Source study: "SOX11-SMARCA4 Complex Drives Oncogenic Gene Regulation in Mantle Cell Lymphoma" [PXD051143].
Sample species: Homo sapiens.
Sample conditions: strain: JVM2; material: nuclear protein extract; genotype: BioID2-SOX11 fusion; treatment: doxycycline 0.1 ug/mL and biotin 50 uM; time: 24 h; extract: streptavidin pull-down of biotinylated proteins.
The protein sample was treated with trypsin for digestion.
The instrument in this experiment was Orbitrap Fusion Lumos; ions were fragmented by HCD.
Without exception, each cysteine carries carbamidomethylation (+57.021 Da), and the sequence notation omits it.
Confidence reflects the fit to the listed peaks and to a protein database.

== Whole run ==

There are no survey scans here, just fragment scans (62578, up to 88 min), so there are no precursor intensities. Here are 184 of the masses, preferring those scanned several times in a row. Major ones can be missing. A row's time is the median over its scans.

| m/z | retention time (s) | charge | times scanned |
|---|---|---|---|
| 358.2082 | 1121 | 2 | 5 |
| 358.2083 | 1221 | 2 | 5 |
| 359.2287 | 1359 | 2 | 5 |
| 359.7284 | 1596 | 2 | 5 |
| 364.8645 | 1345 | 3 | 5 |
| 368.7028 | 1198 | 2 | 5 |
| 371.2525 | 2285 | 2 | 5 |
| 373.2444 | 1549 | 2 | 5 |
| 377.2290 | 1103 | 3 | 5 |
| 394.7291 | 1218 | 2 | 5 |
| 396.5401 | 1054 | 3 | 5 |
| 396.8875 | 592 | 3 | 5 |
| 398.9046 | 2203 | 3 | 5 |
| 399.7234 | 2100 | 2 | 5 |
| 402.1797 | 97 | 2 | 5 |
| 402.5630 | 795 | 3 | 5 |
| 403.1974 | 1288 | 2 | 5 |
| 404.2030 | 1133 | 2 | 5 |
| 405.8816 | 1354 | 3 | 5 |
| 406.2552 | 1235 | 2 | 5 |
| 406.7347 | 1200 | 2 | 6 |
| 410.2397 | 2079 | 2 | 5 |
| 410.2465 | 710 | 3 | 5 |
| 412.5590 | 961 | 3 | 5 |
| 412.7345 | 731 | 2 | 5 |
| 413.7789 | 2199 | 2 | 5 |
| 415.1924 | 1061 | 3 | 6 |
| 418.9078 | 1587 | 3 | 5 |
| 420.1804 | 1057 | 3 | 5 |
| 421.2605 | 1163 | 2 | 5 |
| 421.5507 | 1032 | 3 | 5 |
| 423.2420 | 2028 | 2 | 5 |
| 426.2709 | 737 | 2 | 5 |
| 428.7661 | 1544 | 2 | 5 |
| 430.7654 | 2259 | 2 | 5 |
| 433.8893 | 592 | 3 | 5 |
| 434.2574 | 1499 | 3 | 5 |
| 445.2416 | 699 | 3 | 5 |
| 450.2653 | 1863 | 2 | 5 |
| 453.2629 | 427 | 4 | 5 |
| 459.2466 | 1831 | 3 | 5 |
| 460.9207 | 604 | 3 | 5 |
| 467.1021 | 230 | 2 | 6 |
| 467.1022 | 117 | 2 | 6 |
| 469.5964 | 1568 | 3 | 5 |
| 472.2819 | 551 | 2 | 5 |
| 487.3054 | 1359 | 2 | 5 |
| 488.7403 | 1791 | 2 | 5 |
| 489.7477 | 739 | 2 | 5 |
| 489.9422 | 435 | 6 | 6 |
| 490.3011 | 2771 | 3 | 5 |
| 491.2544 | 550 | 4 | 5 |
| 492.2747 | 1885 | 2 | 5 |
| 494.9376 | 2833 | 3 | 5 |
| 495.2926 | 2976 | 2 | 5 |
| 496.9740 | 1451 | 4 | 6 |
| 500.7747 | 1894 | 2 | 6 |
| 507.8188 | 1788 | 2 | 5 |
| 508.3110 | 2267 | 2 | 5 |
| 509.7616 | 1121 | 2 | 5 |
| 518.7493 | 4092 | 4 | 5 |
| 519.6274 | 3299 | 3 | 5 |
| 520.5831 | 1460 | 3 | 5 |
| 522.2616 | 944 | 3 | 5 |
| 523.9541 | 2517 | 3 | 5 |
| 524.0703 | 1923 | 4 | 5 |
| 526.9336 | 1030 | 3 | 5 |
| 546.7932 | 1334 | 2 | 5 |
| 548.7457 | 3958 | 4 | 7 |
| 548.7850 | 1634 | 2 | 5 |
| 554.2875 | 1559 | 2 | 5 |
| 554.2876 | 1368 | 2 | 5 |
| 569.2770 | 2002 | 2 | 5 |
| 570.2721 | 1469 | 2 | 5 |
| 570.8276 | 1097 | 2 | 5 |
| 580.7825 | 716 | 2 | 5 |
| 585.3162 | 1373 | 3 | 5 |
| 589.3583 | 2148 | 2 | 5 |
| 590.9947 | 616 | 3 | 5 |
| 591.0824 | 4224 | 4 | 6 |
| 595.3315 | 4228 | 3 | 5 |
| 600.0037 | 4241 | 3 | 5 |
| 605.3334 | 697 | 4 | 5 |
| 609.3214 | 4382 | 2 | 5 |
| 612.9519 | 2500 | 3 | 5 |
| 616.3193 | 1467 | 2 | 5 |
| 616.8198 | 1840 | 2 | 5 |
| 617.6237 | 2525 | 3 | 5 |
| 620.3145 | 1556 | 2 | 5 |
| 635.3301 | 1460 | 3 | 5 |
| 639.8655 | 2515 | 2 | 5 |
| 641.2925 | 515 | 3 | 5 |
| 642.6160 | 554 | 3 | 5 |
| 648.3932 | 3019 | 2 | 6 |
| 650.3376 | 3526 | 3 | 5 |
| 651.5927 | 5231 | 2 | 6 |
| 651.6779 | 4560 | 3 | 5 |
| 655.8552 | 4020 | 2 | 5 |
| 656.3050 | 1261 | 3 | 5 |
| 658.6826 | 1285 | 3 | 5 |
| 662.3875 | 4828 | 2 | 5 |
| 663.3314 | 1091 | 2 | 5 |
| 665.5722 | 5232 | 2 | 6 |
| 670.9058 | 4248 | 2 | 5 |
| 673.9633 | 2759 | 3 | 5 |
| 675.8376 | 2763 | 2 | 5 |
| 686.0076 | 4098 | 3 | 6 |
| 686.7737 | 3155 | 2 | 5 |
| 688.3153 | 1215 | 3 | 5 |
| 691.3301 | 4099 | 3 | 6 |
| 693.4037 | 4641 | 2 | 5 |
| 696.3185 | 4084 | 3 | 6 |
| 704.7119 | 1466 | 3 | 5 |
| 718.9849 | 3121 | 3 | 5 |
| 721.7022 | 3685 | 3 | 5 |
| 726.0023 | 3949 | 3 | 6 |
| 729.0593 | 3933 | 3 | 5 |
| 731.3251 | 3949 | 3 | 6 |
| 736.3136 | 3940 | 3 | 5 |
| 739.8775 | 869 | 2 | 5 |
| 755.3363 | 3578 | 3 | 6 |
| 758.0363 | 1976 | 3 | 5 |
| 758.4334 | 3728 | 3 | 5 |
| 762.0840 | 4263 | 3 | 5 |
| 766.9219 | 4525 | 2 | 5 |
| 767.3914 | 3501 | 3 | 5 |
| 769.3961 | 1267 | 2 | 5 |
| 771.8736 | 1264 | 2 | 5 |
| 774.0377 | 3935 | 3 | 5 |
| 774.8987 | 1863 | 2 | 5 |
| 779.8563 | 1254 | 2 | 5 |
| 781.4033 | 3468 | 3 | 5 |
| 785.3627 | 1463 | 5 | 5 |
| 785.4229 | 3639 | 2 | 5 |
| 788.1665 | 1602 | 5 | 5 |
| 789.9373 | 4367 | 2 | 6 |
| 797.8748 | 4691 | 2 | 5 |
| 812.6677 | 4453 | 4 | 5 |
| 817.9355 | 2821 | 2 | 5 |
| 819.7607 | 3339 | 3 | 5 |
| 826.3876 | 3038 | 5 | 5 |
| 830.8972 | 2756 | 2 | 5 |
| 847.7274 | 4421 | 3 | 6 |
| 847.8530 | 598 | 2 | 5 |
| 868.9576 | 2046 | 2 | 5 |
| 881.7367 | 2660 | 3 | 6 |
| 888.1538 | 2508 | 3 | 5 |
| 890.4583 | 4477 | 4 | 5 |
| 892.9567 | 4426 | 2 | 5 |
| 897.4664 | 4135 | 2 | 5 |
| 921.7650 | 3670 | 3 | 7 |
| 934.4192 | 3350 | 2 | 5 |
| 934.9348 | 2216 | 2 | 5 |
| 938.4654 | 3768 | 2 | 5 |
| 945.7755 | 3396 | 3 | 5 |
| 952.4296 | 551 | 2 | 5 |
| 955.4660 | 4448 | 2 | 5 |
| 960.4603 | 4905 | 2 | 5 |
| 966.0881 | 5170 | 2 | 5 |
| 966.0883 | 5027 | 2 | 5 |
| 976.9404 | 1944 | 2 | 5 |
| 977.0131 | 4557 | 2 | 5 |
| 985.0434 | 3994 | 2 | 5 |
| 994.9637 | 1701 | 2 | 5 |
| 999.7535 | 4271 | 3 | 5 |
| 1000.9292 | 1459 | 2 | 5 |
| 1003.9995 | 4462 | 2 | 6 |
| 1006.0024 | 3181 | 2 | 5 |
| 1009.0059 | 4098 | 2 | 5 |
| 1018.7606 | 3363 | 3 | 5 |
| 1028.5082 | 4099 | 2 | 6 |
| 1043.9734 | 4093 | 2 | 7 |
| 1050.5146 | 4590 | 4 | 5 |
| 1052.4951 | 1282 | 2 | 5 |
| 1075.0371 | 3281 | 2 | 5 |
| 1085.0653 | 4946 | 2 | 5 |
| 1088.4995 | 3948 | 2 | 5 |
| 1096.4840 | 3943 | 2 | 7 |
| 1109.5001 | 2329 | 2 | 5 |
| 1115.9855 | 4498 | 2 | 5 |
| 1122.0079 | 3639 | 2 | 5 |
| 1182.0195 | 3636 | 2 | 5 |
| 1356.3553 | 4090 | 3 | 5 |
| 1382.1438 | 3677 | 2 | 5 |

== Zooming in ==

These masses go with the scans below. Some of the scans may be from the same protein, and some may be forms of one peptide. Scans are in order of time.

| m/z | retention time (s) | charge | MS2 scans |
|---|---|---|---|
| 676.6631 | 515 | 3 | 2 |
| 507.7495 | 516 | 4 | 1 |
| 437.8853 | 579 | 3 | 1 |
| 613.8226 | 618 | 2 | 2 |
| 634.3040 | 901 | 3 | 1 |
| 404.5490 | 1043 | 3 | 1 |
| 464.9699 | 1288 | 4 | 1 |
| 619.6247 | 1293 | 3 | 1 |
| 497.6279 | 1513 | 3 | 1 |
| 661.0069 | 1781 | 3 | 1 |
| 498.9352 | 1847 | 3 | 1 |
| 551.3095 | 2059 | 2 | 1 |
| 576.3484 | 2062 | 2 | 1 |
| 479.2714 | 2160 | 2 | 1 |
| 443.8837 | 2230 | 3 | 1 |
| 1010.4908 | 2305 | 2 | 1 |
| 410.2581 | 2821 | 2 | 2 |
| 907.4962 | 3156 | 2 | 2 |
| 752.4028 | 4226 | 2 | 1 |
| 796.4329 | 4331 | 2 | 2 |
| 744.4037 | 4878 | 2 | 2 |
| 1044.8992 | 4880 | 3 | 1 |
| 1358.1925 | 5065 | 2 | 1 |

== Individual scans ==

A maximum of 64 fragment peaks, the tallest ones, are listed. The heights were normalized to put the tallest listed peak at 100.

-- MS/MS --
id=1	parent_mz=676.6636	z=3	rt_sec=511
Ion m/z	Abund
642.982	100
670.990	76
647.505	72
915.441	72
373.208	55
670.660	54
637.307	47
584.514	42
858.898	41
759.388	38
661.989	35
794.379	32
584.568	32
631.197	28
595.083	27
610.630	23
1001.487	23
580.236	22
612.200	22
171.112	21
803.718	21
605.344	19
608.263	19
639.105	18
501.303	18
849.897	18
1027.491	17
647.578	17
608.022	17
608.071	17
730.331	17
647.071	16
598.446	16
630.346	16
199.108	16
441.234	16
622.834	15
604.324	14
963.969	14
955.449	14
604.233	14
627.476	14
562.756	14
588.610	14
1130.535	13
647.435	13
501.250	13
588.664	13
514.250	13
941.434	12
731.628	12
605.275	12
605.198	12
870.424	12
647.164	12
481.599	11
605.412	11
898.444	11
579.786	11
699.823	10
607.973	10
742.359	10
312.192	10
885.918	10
First choice: TPLEKEEAENQEEKPEK
Match probability: 0.99
From: Chromodomain-helicase-DNA-binding protein 3 (CHD3, Q12873)
Interpreted peaks: 373.208 [y3] | 501.303 [y4] | 630.346 [y5] | 759.388 [y6] | 1001.487 [y8] | 501.250 [y8^2+] | 1130.535 [y9] | 730.331 [y12^2+] | 794.379 [y13^2+] | 858.898 [y14^2+] | 915.441 [y15^2+] | 610.630 [y15^3+] | 963.969 [y16^2+] | 642.982 [y16^3+] | 199.108 [b2] | 312.192 [b3] | 441.234 [b4] | 898.444 [b8] | 1027.491 [b9] | 514.250 [b9^2+] | 699.823 [b12^2+] | 941.434 [b16^2+] | 742.359 [y6-NH3] | 870.424 [y7-NH3] | 849.897 [y14-H2O^2+] | 955.449 [y16-NH3^2+] | 562.756 [b10-NH3^2+] | 171.112 [a2] | 670.660 [prec-H2O^3+] | 670.990 [prec-NH3^3+]

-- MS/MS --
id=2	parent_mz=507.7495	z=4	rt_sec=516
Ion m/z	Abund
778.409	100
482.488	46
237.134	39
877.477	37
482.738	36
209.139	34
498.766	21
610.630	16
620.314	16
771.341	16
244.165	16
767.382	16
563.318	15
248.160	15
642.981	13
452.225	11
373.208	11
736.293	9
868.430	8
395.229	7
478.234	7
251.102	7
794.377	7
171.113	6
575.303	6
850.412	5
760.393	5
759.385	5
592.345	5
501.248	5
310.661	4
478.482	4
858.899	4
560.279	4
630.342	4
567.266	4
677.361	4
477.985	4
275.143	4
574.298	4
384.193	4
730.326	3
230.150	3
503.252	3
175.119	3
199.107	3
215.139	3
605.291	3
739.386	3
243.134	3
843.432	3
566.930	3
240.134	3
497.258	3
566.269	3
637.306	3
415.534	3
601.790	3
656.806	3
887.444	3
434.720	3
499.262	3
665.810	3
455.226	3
The same neutral mass as scan 1, at another charge and at about the same time. Shared peaks include scan 1's y5, y6, y8^2+, y12^2+, y13^2+, y14^2+, y15^3+ and y16^3+.
First choice: TPLEKEEAENQEEKPEK
Match probability: 0.90
From: Chromodomain-helicase-DNA-binding protein 3 (CHD3, Q12873)
Interpreted peaks: 373.208 [y3] | 630.342 [y5] | 759.385 [y6] | 887.444 [y7] | 501.248 [y8^2+] | 665.810 [y11^2+] | 730.326 [y12^2+] | 794.377 [y13^2+] | 858.899 [y14^2+] | 610.630 [y15^3+] | 642.981 [y16^3+] | 482.488 [y16^4+] | 199.107 [b2] | 656.806 [y11-H2O^2+] | 171.113 [a2] | 482.738 [y16^4+ 13C]
Probable second peptide in the scan: HVTNPAFTK, charge 2, m/z 507.77; its peaks: 237.134 [b2] | 248.160 [y2] | 395.229 [y3] | 452.225 [b4] | 563.318 [y5] | 620.314 [b6] | 677.361 [y6] | 767.382 [b7] | 778.409 [y7] | 868.430 [b8] | 877.477 [y8]

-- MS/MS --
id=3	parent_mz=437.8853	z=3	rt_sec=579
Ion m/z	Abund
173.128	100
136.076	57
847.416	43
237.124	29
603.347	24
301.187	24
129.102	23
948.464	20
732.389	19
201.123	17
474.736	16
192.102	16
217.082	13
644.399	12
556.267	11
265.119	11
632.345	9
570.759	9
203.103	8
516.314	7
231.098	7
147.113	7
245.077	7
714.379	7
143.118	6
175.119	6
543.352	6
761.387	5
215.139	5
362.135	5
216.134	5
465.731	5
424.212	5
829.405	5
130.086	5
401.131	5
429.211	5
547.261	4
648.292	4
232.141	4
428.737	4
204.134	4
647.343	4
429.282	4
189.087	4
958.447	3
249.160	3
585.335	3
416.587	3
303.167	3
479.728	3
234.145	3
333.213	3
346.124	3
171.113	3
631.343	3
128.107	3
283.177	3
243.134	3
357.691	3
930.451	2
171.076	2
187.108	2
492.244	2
First choice: SLYTDESSKPGK
Match probability: 0.99
From: Nucleolar and spindle-associated protein 1 (NUSAP1, Q9BXS6)
Interpreted peaks: 147.113 [y1] | 204.134 [y2] | 301.187 [y3] | 429.282 [y4] | 516.314 [y5] | 603.347 [y6] | 732.389 [y7] | 847.416 [y8] | 424.212 [y8^2+] | 948.464 [y9] | 474.736 [y9^2+] | 556.267 [y10^2+] | 201.123 [b2] | 129.102 [y1-H2O] | 130.086 [y1-NH3] | 187.108 [y2-NH3] | 283.177 [y3-H2O] | 585.335 [y6-H2O] | 714.379 [y7-H2O] | 357.691 [y7-H2O^2+] | 829.405 [y8-H2O] | 930.451 [y9-H2O] | 465.731 [y9-H2O^2+] | 547.261 [y10-H2O^2+] | 173.128 [a2] | 189.087 [internal TD-CO] | 216.134 [internal SK] | 217.082 [internal TD] | 237.124 [internal YT-CO] | 245.077 [internal DE] | 265.119 [internal YT] | 303.167 [internal SSK] | 346.124 [internal TDE] | 136.076 [immonium Y]

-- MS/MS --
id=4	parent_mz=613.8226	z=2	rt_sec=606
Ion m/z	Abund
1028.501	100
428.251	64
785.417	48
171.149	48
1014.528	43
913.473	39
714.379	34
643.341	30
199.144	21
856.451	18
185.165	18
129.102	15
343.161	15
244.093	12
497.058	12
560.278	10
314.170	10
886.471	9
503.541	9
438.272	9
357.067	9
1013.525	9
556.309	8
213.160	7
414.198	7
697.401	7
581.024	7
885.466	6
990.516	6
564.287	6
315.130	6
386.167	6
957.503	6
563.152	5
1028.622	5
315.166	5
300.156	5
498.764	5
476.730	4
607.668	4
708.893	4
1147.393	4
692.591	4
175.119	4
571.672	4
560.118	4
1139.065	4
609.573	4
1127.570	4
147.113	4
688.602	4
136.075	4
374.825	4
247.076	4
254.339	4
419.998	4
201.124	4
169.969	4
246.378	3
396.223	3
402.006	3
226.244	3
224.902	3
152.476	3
First choice: no confident match

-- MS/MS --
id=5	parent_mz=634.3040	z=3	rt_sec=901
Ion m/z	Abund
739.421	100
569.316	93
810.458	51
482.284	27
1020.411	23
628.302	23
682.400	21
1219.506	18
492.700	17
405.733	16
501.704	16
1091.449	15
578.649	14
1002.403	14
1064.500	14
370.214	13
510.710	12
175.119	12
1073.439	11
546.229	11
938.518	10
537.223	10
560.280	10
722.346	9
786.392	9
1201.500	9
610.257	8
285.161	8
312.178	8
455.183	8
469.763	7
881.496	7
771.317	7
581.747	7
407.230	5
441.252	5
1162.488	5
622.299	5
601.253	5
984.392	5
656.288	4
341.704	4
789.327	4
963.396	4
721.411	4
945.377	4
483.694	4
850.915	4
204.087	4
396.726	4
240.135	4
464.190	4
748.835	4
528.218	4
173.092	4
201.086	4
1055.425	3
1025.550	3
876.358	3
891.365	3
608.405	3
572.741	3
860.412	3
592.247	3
First choice: EAEKSEDSSGAAGLSGLHR
Match probability: 0.99
From: Protein polybromo-1 (PBRM1, Q86U86)
Interpreted peaks: 175.119 [y1] | 312.178 [y2] | 482.284 [y4] | 569.316 [y5] | 285.161 [y5^2+] | 682.400 [y6] | 341.704 [y6^2+] | 739.421 [y7] | 370.214 [y7^2+] | 810.458 [y8] | 405.733 [y8^2+] | 881.496 [y9] | 441.252 [y9^2+] | 938.518 [y10] | 469.763 [y10^2+] | 1025.550 [y11] | 722.346 [y15^2+] | 786.392 [y16^2+] | 850.915 [y17^2+] | 201.086 [b2] | 789.327 [b7] | 876.358 [b8] | 963.396 [b9] | 1020.411 [b10] | 510.710 [b10^2+] | 1091.449 [b11] | 546.229 [b11^2+] | 1162.488 [b12] | 581.747 [b12^2+] | 1219.506 [b13] | 610.257 [b13^2+] | 721.411 [y7-H2O] | 396.726 [y8-H2O^2+] | 656.288 [b6-H2O] | 771.317 [b7-H2O] | 945.377 [b9-H2O] | 1002.403 [b10-H2O] | 501.704 [b10-H2O^2+] | 1073.439 [b11-H2O] | 537.223 [b11-H2O^2+] | 572.741 [b12-H2O^2+] | 1201.500 [b13-H2O] | 601.253 [b13-H2O^2+] | 173.092 [a2] | 628.302 [prec-H2O^3+]

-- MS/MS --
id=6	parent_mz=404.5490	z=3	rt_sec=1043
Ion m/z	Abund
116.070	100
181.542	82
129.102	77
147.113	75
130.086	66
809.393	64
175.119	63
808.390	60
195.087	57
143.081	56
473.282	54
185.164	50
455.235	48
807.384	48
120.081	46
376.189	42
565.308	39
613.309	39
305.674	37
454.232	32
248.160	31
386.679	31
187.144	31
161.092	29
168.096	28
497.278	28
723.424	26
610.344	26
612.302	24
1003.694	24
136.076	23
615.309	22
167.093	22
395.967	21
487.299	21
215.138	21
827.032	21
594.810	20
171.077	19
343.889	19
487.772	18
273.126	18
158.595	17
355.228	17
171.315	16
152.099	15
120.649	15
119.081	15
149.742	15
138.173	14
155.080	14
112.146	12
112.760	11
First choice: TQQMLHGLQR
Match probability: 0.80
From: Double-strand-break repair protein rad21 homolog (RAD21, O60216), if the peptide is right
Interpreted peaks: 175.119 [y1] | 473.282 [y4] | 610.344 [y5] | 305.674 [y5^2+] | 723.424 [y6] | 455.235 [b8^2+]

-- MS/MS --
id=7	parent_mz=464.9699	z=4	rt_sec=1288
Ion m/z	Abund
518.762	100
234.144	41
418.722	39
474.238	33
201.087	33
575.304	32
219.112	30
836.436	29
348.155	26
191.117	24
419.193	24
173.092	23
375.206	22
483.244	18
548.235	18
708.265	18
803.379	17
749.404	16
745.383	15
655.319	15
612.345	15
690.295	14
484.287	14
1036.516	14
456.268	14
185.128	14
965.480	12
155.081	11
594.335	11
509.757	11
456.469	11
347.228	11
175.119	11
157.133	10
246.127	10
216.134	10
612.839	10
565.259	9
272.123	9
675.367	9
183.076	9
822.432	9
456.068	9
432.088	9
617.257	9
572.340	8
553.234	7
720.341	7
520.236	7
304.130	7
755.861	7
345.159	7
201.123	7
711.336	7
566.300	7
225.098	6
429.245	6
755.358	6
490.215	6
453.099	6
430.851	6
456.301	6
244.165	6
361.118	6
First choice: FAEAECLAESHQHLSK
Match probability: 0.99
From: Chromodomain-helicase-DNA-binding protein 3 (CHD3, Q12873)
Interpreted peaks: 234.144 [y2] | 347.228 [y3] | 484.287 [y4] | 612.345 [y5] | 749.404 [y6] | 375.206 [y6^2+] | 836.436 [y7] | 418.722 [y7^2+] | 965.480 [y8] | 483.244 [y8^2+] | 1036.516 [y9] | 518.762 [y9^2+] | 575.304 [y10^2+] | 655.319 [y11^2+] | 755.358 [y13^2+] | 219.112 [b2] | 348.155 [b3] | 419.193 [b4] | 548.235 [b5] | 708.265 [b6] | 216.134 [y2-H2O] | 594.335 [y5-H2O] | 474.238 [y8-H2O^2+] | 509.757 [y9-H2O^2+] | 566.300 [y10-H2O^2+] | 191.117 [a2] | 520.236 [a5] | 157.133 [internal LA-CO] | 173.092 [internal AE-CO] | 183.076 [internal AE-H2O] | 185.128 [internal LA] | 201.087 [internal AE] | 201.123 [internal LS] | 225.098 [internal SH] | 272.123 [internal AEA] | 345.159 [internal CLA] | 361.118 [internal AEC] | 490.215 [internal SHQH] | 755.861 [y13^2+ 13C]

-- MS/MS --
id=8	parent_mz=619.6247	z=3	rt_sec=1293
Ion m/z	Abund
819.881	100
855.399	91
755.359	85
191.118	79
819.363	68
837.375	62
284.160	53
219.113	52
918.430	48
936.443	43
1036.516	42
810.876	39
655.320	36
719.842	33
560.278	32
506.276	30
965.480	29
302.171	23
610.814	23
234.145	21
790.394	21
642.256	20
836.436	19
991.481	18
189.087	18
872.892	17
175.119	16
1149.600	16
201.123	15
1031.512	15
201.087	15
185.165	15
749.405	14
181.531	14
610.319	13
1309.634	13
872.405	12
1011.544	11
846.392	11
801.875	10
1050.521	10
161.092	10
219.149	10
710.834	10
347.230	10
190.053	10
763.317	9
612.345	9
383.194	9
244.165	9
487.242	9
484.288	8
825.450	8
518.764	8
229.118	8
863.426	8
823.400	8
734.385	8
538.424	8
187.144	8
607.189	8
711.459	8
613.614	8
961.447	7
Same neutral mass as scan 7, in a different charge state and at about the same time. Recurring here: scan 7's y5, y6, y7, y8, y9, y9^2+, y11^2+ and y13^2+.
First choice: FAEAECLAESHQHLSK
Match probability: 0.99
From: Chromodomain-helicase-DNA-binding protein 3 (CHD3, Q12873)
Interpreted peaks: 234.145 [y2] | 347.230 [y3] | 484.288 [y4] | 612.345 [y5] | 749.405 [y6] | 836.436 [y7] | 965.480 [y8] | 1036.516 [y9] | 518.764 [y9^2+] | 1149.600 [y10] | 1309.634 [y11] | 655.320 [y11^2+] | 719.842 [y12^2+] | 755.359 [y13^2+] | 819.881 [y14^2+] | 855.399 [y15^2+] | 219.113 [b2] | 710.834 [y12-H2O^2+] | 810.876 [y14-H2O^2+] | 846.392 [y15-H2O^2+] | 191.118 [a2] | 201.087 [internal AE] | 201.123 [internal LS]

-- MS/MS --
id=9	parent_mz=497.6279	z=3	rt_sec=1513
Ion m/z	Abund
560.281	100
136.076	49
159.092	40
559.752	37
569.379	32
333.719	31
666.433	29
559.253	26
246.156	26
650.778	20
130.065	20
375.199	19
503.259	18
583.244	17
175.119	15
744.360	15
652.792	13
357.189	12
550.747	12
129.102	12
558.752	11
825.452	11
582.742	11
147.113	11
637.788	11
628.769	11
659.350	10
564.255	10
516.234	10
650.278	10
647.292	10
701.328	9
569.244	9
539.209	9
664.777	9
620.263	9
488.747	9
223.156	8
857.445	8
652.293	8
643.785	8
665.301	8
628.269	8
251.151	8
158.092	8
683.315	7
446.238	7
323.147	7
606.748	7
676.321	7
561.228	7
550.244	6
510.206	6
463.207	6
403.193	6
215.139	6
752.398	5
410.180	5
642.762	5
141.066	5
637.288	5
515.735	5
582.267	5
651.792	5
First choice: NEKDKPLPPLLAR
Match probability: 0.90
From: Chromodomain-helicase-DNA-binding protein 3 (CHD3, Q12873)
Interpreted peaks: 175.119 [y1] | 246.156 [y2] | 569.379 [y5] | 666.433 [y6] | 333.719 [y6^2+] | 825.452 [b7] | 158.092 [y1-NH3]

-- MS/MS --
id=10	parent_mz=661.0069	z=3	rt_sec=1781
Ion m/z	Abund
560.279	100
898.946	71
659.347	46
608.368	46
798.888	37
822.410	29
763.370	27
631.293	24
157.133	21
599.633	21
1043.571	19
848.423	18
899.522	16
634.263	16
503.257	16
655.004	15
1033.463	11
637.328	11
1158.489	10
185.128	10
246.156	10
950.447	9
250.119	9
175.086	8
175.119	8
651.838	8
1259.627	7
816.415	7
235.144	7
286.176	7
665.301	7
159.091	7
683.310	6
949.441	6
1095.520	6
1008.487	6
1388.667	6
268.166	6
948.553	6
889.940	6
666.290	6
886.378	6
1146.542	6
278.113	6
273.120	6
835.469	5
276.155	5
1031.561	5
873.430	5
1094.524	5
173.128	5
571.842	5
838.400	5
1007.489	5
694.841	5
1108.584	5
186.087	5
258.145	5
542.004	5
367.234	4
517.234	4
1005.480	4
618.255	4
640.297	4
First choice: ALTVAHELLCNKPEEEK
Match probability: 0.99
From: CCAAT/enhancer-binding protein zeta (CEBPZ, Q03701)
Interpreted peaks: 276.155 [y2] | 631.293 [y5] | 873.430 [y7] | 1033.463 [y8] | 517.234 [y8^2+] | 1146.542 [y9] | 1259.627 [y10] | 1388.667 [y11] | 694.841 [y11^2+] | 763.370 [y12^2+] | 798.888 [y13^2+] | 848.423 [y14^2+] | 898.946 [y15^2+] | 599.633 [y15^3+] | 637.328 [y16^3+] | 185.128 [b2] | 286.176 [b3] | 835.469 [b8] | 948.553 [b9] | 1108.584 [b10] | 258.145 [y2-H2O] | 889.940 [y15-H2O^2+] | 268.166 [b3-H2O] | 367.234 [b4-H2O] | 157.133 [a2] | 655.004 [prec-H2O^3+]

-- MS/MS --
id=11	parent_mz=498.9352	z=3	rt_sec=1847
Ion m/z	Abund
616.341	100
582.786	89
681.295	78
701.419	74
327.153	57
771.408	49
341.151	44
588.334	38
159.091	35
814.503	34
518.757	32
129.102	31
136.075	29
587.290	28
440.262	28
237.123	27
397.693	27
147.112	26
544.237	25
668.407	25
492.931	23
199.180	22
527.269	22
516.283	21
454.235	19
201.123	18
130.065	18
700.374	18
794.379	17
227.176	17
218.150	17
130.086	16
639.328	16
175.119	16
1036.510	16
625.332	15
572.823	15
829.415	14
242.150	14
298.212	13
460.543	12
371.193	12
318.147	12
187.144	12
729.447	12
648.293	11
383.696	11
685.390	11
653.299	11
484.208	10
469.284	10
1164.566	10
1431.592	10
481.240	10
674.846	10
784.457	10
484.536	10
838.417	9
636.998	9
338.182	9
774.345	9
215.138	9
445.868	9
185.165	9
First choice: EREEHLLEQLAK
Match probability: 0.98
From: Tripartite motif-containing protein 26 (TRIM26, Q12899)
Interpreted peaks: 147.112 [y1] | 218.150 [y2] | 588.334 [y5] | 701.419 [y6] | 814.503 [y7] | 544.237 [b4] | 681.295 [b5] | 341.151 [b5^2+] | 794.379 [b6] | 397.693 [b6^2+] | 454.235 [b7^2+] | 1036.510 [b8] | 518.757 [b8^2+] | 1164.566 [b9] | 582.786 [b9^2+] | 639.328 [b10^2+] | 674.846 [b11^2+] | 129.102 [y1-H2O] | 130.086 [y1-NH3] | 201.123 [y2-NH3] | 653.299 [a5] | 492.931 [prec-H2O^3+] | 242.150 [internal QL] | 371.193 [internal LEQ]
Probable second peptide in the scan: LLALSGPGGGR, charge 2, m/z 499.29; its peaks: 175.119 [y1] | 227.176 [b2] | 298.212 [b3] | 587.290 [y7] | 700.374 [y8] | 771.408 [y9]

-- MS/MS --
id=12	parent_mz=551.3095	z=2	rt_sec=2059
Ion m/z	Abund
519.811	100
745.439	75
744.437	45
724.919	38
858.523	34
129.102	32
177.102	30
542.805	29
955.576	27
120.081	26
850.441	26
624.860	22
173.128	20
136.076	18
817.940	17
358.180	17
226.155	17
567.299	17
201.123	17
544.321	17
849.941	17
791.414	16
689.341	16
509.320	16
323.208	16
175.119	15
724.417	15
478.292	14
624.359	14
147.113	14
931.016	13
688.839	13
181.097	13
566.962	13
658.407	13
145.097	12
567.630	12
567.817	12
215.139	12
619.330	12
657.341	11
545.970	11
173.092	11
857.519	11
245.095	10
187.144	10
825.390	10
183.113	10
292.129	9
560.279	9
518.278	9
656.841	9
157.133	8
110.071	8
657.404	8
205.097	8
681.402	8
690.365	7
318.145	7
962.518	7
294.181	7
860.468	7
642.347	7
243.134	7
First choice: M(ox)PISLQQIR
Match probability: 0.90
From: Protein polybromo-1 (PBRM1, Q86U86)
Interpreted peaks: 175.119 [y1] | 544.321 [y4] | 657.404 [y5] | 744.437 [y6] | 857.519 [y7] | 245.095 [b2] | 358.180 [b3] | 181.097 [b2-CH4SO] | 294.181 [b3-CH4SO]

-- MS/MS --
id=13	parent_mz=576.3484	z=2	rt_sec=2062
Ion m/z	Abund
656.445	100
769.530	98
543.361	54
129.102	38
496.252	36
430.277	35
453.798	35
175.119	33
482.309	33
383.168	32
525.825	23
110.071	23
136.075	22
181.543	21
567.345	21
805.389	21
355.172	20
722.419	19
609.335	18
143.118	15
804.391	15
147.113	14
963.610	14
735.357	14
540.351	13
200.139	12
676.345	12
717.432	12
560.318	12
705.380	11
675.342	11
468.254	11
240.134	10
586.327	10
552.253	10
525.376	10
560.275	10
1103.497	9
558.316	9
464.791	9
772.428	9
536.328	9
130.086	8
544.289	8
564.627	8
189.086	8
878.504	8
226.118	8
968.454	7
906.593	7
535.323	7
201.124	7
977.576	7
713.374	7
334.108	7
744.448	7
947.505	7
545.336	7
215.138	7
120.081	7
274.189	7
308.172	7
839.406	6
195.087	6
First choice: TSGHLLLGVVR
Match probability: 0.99
From: Double-strand-break repair protein rad21 homolog (RAD21, O60216) (or a close relative)
Interpreted peaks: 175.119 [y1] | 274.189 [y2] | 430.277 [y4] | 543.361 [y5] | 656.445 [y6] | 769.530 [y7] | 906.593 [y8] | 453.798 [y8^2+] | 963.610 [y9] | 482.309 [y9^2+] | 525.825 [y10^2+] | 189.086 [b2] | 383.168 [b4] | 496.252 [b5] | 609.335 [b6] | 722.419 [b7] | 878.504 [b9] | 977.576 [b10] | 355.172 [a4] | 468.254 [a5] | 567.345 [prec-H2O^2+] | 195.087 [internal GH] | 308.172 [internal GHL] | 110.071 [immonium H]

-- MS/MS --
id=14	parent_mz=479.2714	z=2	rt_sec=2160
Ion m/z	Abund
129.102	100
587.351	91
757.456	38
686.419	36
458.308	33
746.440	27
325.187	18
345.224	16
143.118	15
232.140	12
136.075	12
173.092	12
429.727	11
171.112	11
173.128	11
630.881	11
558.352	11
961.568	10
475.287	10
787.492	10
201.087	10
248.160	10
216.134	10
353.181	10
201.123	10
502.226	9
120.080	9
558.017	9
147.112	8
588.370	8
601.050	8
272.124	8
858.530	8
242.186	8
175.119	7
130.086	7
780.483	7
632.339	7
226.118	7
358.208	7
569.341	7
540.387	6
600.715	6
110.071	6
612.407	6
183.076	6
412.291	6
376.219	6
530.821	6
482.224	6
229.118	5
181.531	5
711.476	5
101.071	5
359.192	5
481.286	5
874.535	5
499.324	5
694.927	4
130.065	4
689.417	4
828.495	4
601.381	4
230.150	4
First choice: EAAVELLGR
Match probability: 0.99
From: Nipped-B-like protein (NIPBL, Q6KC79)
Interpreted peaks: 175.119 [y1] | 232.140 [y2] | 345.224 [y3] | 458.308 [y4] | 587.351 [y5] | 686.419 [y6] | 757.456 [y7] | 828.495 [y8] | 201.087 [b2] | 272.124 [b3] | 569.341 [y5-H2O] | 183.076 [b2-H2O] | 353.181 [b4-H2O] | 482.224 [b5-H2O] | 173.092 [a2]

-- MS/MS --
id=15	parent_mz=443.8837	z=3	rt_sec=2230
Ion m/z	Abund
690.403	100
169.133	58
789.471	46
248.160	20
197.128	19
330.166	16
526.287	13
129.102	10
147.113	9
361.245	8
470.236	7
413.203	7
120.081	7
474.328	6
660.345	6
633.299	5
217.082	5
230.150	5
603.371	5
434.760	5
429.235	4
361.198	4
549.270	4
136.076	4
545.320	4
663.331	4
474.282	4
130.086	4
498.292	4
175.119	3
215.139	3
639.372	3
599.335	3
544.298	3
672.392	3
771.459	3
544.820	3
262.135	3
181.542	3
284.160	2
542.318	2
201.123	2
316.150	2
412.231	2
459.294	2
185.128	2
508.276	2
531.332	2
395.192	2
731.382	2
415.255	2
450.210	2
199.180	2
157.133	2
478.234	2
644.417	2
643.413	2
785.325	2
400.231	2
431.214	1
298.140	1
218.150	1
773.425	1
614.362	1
First choice: GAHTTMADALWR
Match probability: 0.90
From: Protein polybromo-1 (PBRM1, Q86U86)
Interpreted peaks: 175.119 [y1] | 361.198 [y2] | 474.282 [y3] | 545.320 [y4] | 660.345 [y5] | 731.382 [y6] | 785.325 [b8] | 450.210 [b5-H2O]

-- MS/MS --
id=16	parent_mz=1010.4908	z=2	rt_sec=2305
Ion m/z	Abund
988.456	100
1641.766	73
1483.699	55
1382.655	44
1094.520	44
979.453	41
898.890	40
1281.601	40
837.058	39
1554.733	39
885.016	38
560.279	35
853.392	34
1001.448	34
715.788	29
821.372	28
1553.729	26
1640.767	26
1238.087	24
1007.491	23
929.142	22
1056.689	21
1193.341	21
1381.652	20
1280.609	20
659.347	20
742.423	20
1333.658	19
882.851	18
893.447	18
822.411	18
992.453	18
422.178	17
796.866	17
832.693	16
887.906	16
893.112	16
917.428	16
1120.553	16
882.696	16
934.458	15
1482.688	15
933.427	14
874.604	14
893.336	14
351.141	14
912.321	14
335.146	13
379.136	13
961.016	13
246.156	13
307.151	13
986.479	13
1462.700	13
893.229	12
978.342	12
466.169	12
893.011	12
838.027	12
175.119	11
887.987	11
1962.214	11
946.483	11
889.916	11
First choice: IGYSHENVSVIPNCQFR
Match probability: 0.90
From: Actin-related protein 6 (ACTR6, Q9GZN1)
Interpreted peaks: 175.119 [y1] | 821.372 [y6] | 934.458 [y7] | 1120.553 [y9] | 1333.658 [y11] | 1462.700 [y12] | 917.428 [y7-NH3] | 1553.729 [b14-NH3] | 1554.733 [b14-NH3 13C]

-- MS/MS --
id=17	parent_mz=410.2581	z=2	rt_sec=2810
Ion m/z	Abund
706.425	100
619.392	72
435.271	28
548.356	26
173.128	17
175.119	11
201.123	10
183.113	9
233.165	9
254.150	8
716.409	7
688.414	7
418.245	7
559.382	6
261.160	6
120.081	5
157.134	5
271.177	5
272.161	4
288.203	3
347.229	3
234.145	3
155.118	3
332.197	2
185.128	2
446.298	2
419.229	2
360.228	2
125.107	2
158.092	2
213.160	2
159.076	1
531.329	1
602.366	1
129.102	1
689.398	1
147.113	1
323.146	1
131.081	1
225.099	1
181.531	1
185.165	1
First choice: LSAIFLR
Match probability: 0.99
From: Protein polybromo-1 (PBRM1, Q86U86)
Interpreted peaks: 175.119 [y1] | 288.203 [y2] | 435.271 [y3] | 548.356 [y4] | 619.392 [y5] | 706.425 [y6] | 201.123 [b2] | 272.161 [b3] | 158.092 [y1-NH3] | 271.177 [y2-NH3] | 418.245 [y3-NH3] | 531.329 [y4-NH3] | 602.366 [y5-NH3] | 688.414 [y6-H2O] | 689.398 [y6-NH3] | 183.113 [b2-H2O] | 254.150 [b3-H2O] | 173.128 [a2] | 131.081 [internal SA-CO] | 157.134 [internal AI-CO] | 159.076 [internal SA] | 185.128 [internal AI] | 233.165 [internal IF-CO] | 261.160 [internal IF] | 332.197 [internal AIF] | 419.229 [internal SAIF] | 120.081 [immonium F]

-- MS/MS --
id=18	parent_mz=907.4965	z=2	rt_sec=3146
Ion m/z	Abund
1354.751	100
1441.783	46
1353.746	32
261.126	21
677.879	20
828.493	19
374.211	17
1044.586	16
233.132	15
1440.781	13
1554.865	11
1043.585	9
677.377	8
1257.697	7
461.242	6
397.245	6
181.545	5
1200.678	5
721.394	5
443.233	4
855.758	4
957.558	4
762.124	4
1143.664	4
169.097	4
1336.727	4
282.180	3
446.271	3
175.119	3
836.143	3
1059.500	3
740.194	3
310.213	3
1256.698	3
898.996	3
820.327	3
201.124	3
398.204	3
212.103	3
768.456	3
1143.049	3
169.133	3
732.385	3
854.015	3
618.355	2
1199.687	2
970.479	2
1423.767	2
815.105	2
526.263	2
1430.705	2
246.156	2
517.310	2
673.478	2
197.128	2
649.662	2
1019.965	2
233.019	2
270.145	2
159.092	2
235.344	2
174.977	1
First choice: M(ox)LLSPGGVSQPLTASLAR
Match probability: 0.99
From: Coiled-coil domain-containing protein 137 (CCDC137, Q6PK04)
Interpreted peaks: 175.119 [y1] | 246.156 [y2] | 446.271 [y4] | 517.310 [y5] | 618.355 [y6] | 828.493 [y8] | 1043.585 [y10] | 1256.698 [y13] | 1353.746 [y14] | 677.377 [y14^2+] | 1440.781 [y15] | 261.126 [b2] | 374.211 [b3] | 461.242 [b4] | 1336.727 [y14-NH3] | 197.128 [b2-CH4SO] | 310.213 [b3-CH4SO] | 397.245 [b4-CH4SO] | 443.233 [b4-H2O] | 233.132 [a2] | 212.103 [internal PGG] | 398.204 [internal PGGVS] | 526.263 [internal PGGVSQ]

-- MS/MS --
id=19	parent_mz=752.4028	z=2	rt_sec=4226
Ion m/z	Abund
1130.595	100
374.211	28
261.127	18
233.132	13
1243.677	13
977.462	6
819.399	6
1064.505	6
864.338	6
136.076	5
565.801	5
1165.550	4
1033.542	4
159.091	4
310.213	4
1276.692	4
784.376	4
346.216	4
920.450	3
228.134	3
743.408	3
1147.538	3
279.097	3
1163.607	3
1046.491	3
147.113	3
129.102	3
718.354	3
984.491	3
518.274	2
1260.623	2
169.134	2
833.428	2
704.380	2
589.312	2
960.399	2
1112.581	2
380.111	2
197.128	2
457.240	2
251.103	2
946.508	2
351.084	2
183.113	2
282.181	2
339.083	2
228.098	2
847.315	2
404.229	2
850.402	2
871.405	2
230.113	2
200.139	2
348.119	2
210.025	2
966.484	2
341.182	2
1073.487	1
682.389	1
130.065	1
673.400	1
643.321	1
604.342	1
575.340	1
First choice: M(ox)IIPSLEELDSLK
Match probability: 0.99
From: Nucleolar and spindle-associated protein 1 (NUSAP1, Q9BXS6)
Interpreted peaks: 147.113 [y1] | 575.340 [y5] | 704.380 [y6] | 833.428 [y7] | 946.508 [y8] | 1033.542 [y9] | 1130.595 [y10] | 565.801 [y10^2+] | 1243.677 [y11] | 261.127 [b2] | 374.211 [b3] | 129.102 [y1-H2O] | 1112.581 [y10-H2O] | 197.128 [b2-CH4SO] | 310.213 [b3-CH4SO] | 233.132 [a2] | 346.216 [a3]

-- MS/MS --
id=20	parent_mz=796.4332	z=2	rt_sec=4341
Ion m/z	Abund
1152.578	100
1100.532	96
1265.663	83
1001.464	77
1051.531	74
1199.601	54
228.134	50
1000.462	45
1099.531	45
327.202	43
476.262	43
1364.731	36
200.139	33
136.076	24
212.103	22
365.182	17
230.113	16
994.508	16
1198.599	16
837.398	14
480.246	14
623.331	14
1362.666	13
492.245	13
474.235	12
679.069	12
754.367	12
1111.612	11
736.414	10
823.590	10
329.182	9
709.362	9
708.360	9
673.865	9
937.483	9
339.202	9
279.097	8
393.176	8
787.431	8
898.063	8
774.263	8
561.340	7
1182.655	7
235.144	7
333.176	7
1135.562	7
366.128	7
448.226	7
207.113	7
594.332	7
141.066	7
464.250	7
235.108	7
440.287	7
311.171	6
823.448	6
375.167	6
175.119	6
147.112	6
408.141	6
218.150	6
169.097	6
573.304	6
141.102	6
First choice: NIVLTGGNSLFPGFR
Match probability: 0.99
From: Actin-related protein 6 (ACTR6, Q9GZN1)
Interpreted peaks: 175.119 [y1] | 476.262 [y4] | 623.331 [y5] | 736.414 [y6] | 823.448 [y7] | 937.483 [y8] | 994.508 [y9] | 1051.531 [y10] | 1152.578 [y11] | 1265.663 [y12] | 1364.731 [y13] | 228.134 [b2] | 327.202 [b3] | 440.287 [b4] | 1135.562 [y11-NH3] | 673.865 [y13-H2O^2+] | 200.139 [a2] | 787.431 [prec-H2O^2+] | 329.182 [internal LTGG]
Probable second peptide in the scan: GTAYVVYEDIFDAK, charge 2, m/z 795.89; its peaks: 147.112 [y1] | 218.150 [y2] | 230.113 [b3] | 333.176 [y3] | 393.176 [b4] | 480.246 [y4] | 492.245 [b5] | 708.360 [y6] | 837.398 [y7] | 1000.462 [y8] | 1099.531 [y9] | 1198.599 [y10]

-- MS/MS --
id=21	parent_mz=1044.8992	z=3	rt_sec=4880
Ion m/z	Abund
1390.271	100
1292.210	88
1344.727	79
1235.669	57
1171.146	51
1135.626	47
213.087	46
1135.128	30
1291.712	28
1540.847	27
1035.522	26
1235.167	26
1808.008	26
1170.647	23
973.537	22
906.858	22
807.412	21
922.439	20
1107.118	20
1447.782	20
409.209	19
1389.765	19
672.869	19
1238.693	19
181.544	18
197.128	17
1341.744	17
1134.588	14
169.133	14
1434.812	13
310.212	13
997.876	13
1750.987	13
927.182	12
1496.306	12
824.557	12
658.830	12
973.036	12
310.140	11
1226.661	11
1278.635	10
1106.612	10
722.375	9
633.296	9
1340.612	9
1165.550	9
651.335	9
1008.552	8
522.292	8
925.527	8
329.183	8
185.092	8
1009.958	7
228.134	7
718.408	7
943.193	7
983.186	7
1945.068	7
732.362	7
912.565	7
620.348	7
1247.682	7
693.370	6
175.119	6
First choice: AAPDPVLEAGPVAHGPLPVPLVLDNGSFQVR
Match probability: 0.99
From: Actin-related protein 5 (ACTR5, Q9H9F9)
Interpreted peaks: 175.119 [y1] | 693.370 [y6] | 807.412 [y7] | 922.439 [y8] | 1035.522 [y9] | 1134.588 [y10] | 1247.682 [y11] | 1344.727 [y12] | 672.869 [y12^2+] | 1540.847 [y14] | 1750.987 [y16] | 1808.008 [y17] | 1945.068 [y18] | 973.036 [y18^2+] | 1008.552 [y19^2+] | 1106.612 [y21^2+] | 1135.128 [y22^2+] | 1170.647 [y23^2+] | 1235.167 [y24^2+] | 1291.712 [y25^2+] | 1389.765 [y27^2+] | 1226.661 [y24-NH3^2+] | 310.140 [internal PDP] | 310.212 [internal PVL] | 409.209 [internal PDPV] | 522.292 [internal PDPVL] | 651.335 [internal PDPVLE] | 973.537 [y18^2+ 13C] | 1107.118 [y21^2+ 13C] | 1135.626 [y22^2+ 13C] | 1171.146 [y23^2+ 13C] | 1235.669 [y24^2+ 13C]

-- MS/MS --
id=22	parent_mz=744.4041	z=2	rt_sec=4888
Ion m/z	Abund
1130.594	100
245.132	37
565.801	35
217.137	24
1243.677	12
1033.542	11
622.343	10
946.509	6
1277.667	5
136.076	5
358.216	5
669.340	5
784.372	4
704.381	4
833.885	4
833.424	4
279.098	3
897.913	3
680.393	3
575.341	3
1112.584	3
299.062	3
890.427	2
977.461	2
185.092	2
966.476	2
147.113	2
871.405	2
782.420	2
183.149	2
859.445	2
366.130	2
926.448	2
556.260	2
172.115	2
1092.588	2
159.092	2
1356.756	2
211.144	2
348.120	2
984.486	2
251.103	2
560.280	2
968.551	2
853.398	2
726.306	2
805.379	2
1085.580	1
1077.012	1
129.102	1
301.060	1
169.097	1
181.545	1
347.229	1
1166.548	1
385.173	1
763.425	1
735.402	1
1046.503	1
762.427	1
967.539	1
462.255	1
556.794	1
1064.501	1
Against scan 19, this peptide measures about 16.00 Da lighter. The peaks in common include scan 19's y5, y6, y7, y8, y9, y10, y10^2+ and y11. Shifted by that mass: scan 19's b2 to 245.132, b3 to 358.216.
First choice: MIIPSLEELDSLK
Match probability: 0.99
From: Nucleolar and spindle-associated protein 1 (NUSAP1, Q9BXS6)
Interpreted peaks: 147.113 [y1] | 347.229 [y3] | 462.255 [y4] | 575.341 [y5] | 704.381 [y6] | 833.424 [y7] | 946.509 [y8] | 1033.542 [y9] | 1130.594 [y10] | 565.801 [y10^2+] | 1243.677 [y11] | 622.343 [y11^2+] | 1356.756 [y12] | 245.132 [b2] | 358.216 [b3] | 129.102 [y1-H2O] | 1112.584 [y10-H2O] | 556.794 [y10-H2O^2+] | 217.137 [a2] | 735.402 [prec-H2O^2+] | 183.149 [internal IP-CO] | 185.092 [internal PS] | 211.144 [internal IP] | 556.260 [internal PSLEE]

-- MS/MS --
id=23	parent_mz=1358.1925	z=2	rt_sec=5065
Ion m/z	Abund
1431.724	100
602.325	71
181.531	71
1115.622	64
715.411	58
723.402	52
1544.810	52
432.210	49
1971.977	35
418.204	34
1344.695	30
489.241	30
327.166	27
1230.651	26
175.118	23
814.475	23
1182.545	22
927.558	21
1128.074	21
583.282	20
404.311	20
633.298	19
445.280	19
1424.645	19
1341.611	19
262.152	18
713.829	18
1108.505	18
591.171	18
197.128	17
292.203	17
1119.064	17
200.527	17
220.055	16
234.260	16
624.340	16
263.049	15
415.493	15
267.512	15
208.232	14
First choice: FLEAPVSGNQQLSNDGMLVILAAGDR
Match probability: 0.99
From: Cytokine-like nuclear factor N-PAC (GLYR1, Q49A26)
Interpreted peaks: 175.118 [y1] | 418.204 [y4] | 489.241 [y5] | 602.325 [y6] | 715.411 [y7] | 814.475 [y8] | 927.558 [y9] | 1115.622 [y11] | 1230.651 [y12] | 1344.695 [y13] | 1431.724 [y14] | 1544.810 [y15] | 1971.977 [y19] | 1128.074 [y22^2+] | 1119.064 [y22-H2O^2+] | 197.128 [internal PV] | 583.282 [internal PVSGNQ]

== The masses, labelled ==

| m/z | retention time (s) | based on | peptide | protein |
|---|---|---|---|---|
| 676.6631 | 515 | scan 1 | TPLEKEEAENQEEKPEK | CHD3 |
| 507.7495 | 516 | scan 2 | TPLEKEEAENQEEKPEK | CHD3 |
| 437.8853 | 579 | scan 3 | SLYTDESSKPGK | NUSAP1 |
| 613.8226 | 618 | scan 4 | not assigned | - |
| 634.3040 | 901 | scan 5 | EAEKSEDSSGAAGLSGLHR | PBRM1 |
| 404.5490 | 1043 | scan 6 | TQQMLHGLQR (uncertain) | RAD21, if the peptide is right |
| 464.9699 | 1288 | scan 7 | FAEAECLAESHQHLSK | CHD3 |
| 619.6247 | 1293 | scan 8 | FAEAECLAESHQHLSK | CHD3 |
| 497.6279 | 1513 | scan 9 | NEKDKPLPPLLAR | CHD3 |
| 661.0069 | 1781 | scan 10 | ALTVAHELLCNKPEEEK | CEBPZ |
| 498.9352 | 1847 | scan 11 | EREEHLLEQLAK | TRIM26 |
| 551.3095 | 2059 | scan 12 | M(ox)PISLQQIR | PBRM1 |
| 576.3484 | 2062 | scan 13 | TSGHLLLGVVR | RAD21 (or a close relative) |
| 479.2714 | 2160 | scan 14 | EAAVELLGR | NIPBL |
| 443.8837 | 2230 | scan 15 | GAHTTMADALWR | PBRM1 |
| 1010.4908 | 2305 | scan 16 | IGYSHENVSVIPNCQFR | ACTR6 |
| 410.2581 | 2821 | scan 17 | LSAIFLR | PBRM1 |
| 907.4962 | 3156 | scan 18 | M(ox)LLSPGGVSQPLTASLAR | CCDC137 |
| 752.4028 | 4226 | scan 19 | M(ox)IIPSLEELDSLK | NUSAP1 |
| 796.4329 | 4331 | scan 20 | NIVLTGGNSLFPGFR | ACTR6 |
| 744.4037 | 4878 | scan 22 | MIIPSLEELDSLK | NUSAP1 |
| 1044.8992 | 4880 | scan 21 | AAPDPVLEAGPVAHGPLPVPLVLDNGSFQVR | ACTR5 |
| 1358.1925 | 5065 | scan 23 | FLEAPVSGNQQLSNDGMLVILAAGDR | GLYR1 |

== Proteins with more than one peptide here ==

- Scans 1, 2, 7, 8 and 9: 3 peptides of Chromodomain-helicase-DNA-binding protein 3 (CHD3, Q12873). These scans cover residues 1390-1402, 1569-1585 and 1833-1848 of its 2000 residues.
- Scans 3, 19 and 22: 2 peptides of Nucleolar and spindle-associated protein 1 (NUSAP1, Q9BXS6). These scans cover residues 1-13 and 163-174 of its 441 residues.
- Scans 5, 12, 15 and 17: 4 peptides of Protein polybromo-1 (PBRM1, Q86U86). These scans cover residues 426-434, 680-686, 927-945 and 1657-1668 of its 1689 residues.
- Scans 16 and 20: 2 peptides of Actin-related protein 6 (ACTR6, Q9GZN1). These scans cover residues 15-31 and 316-330 of its 396 residues.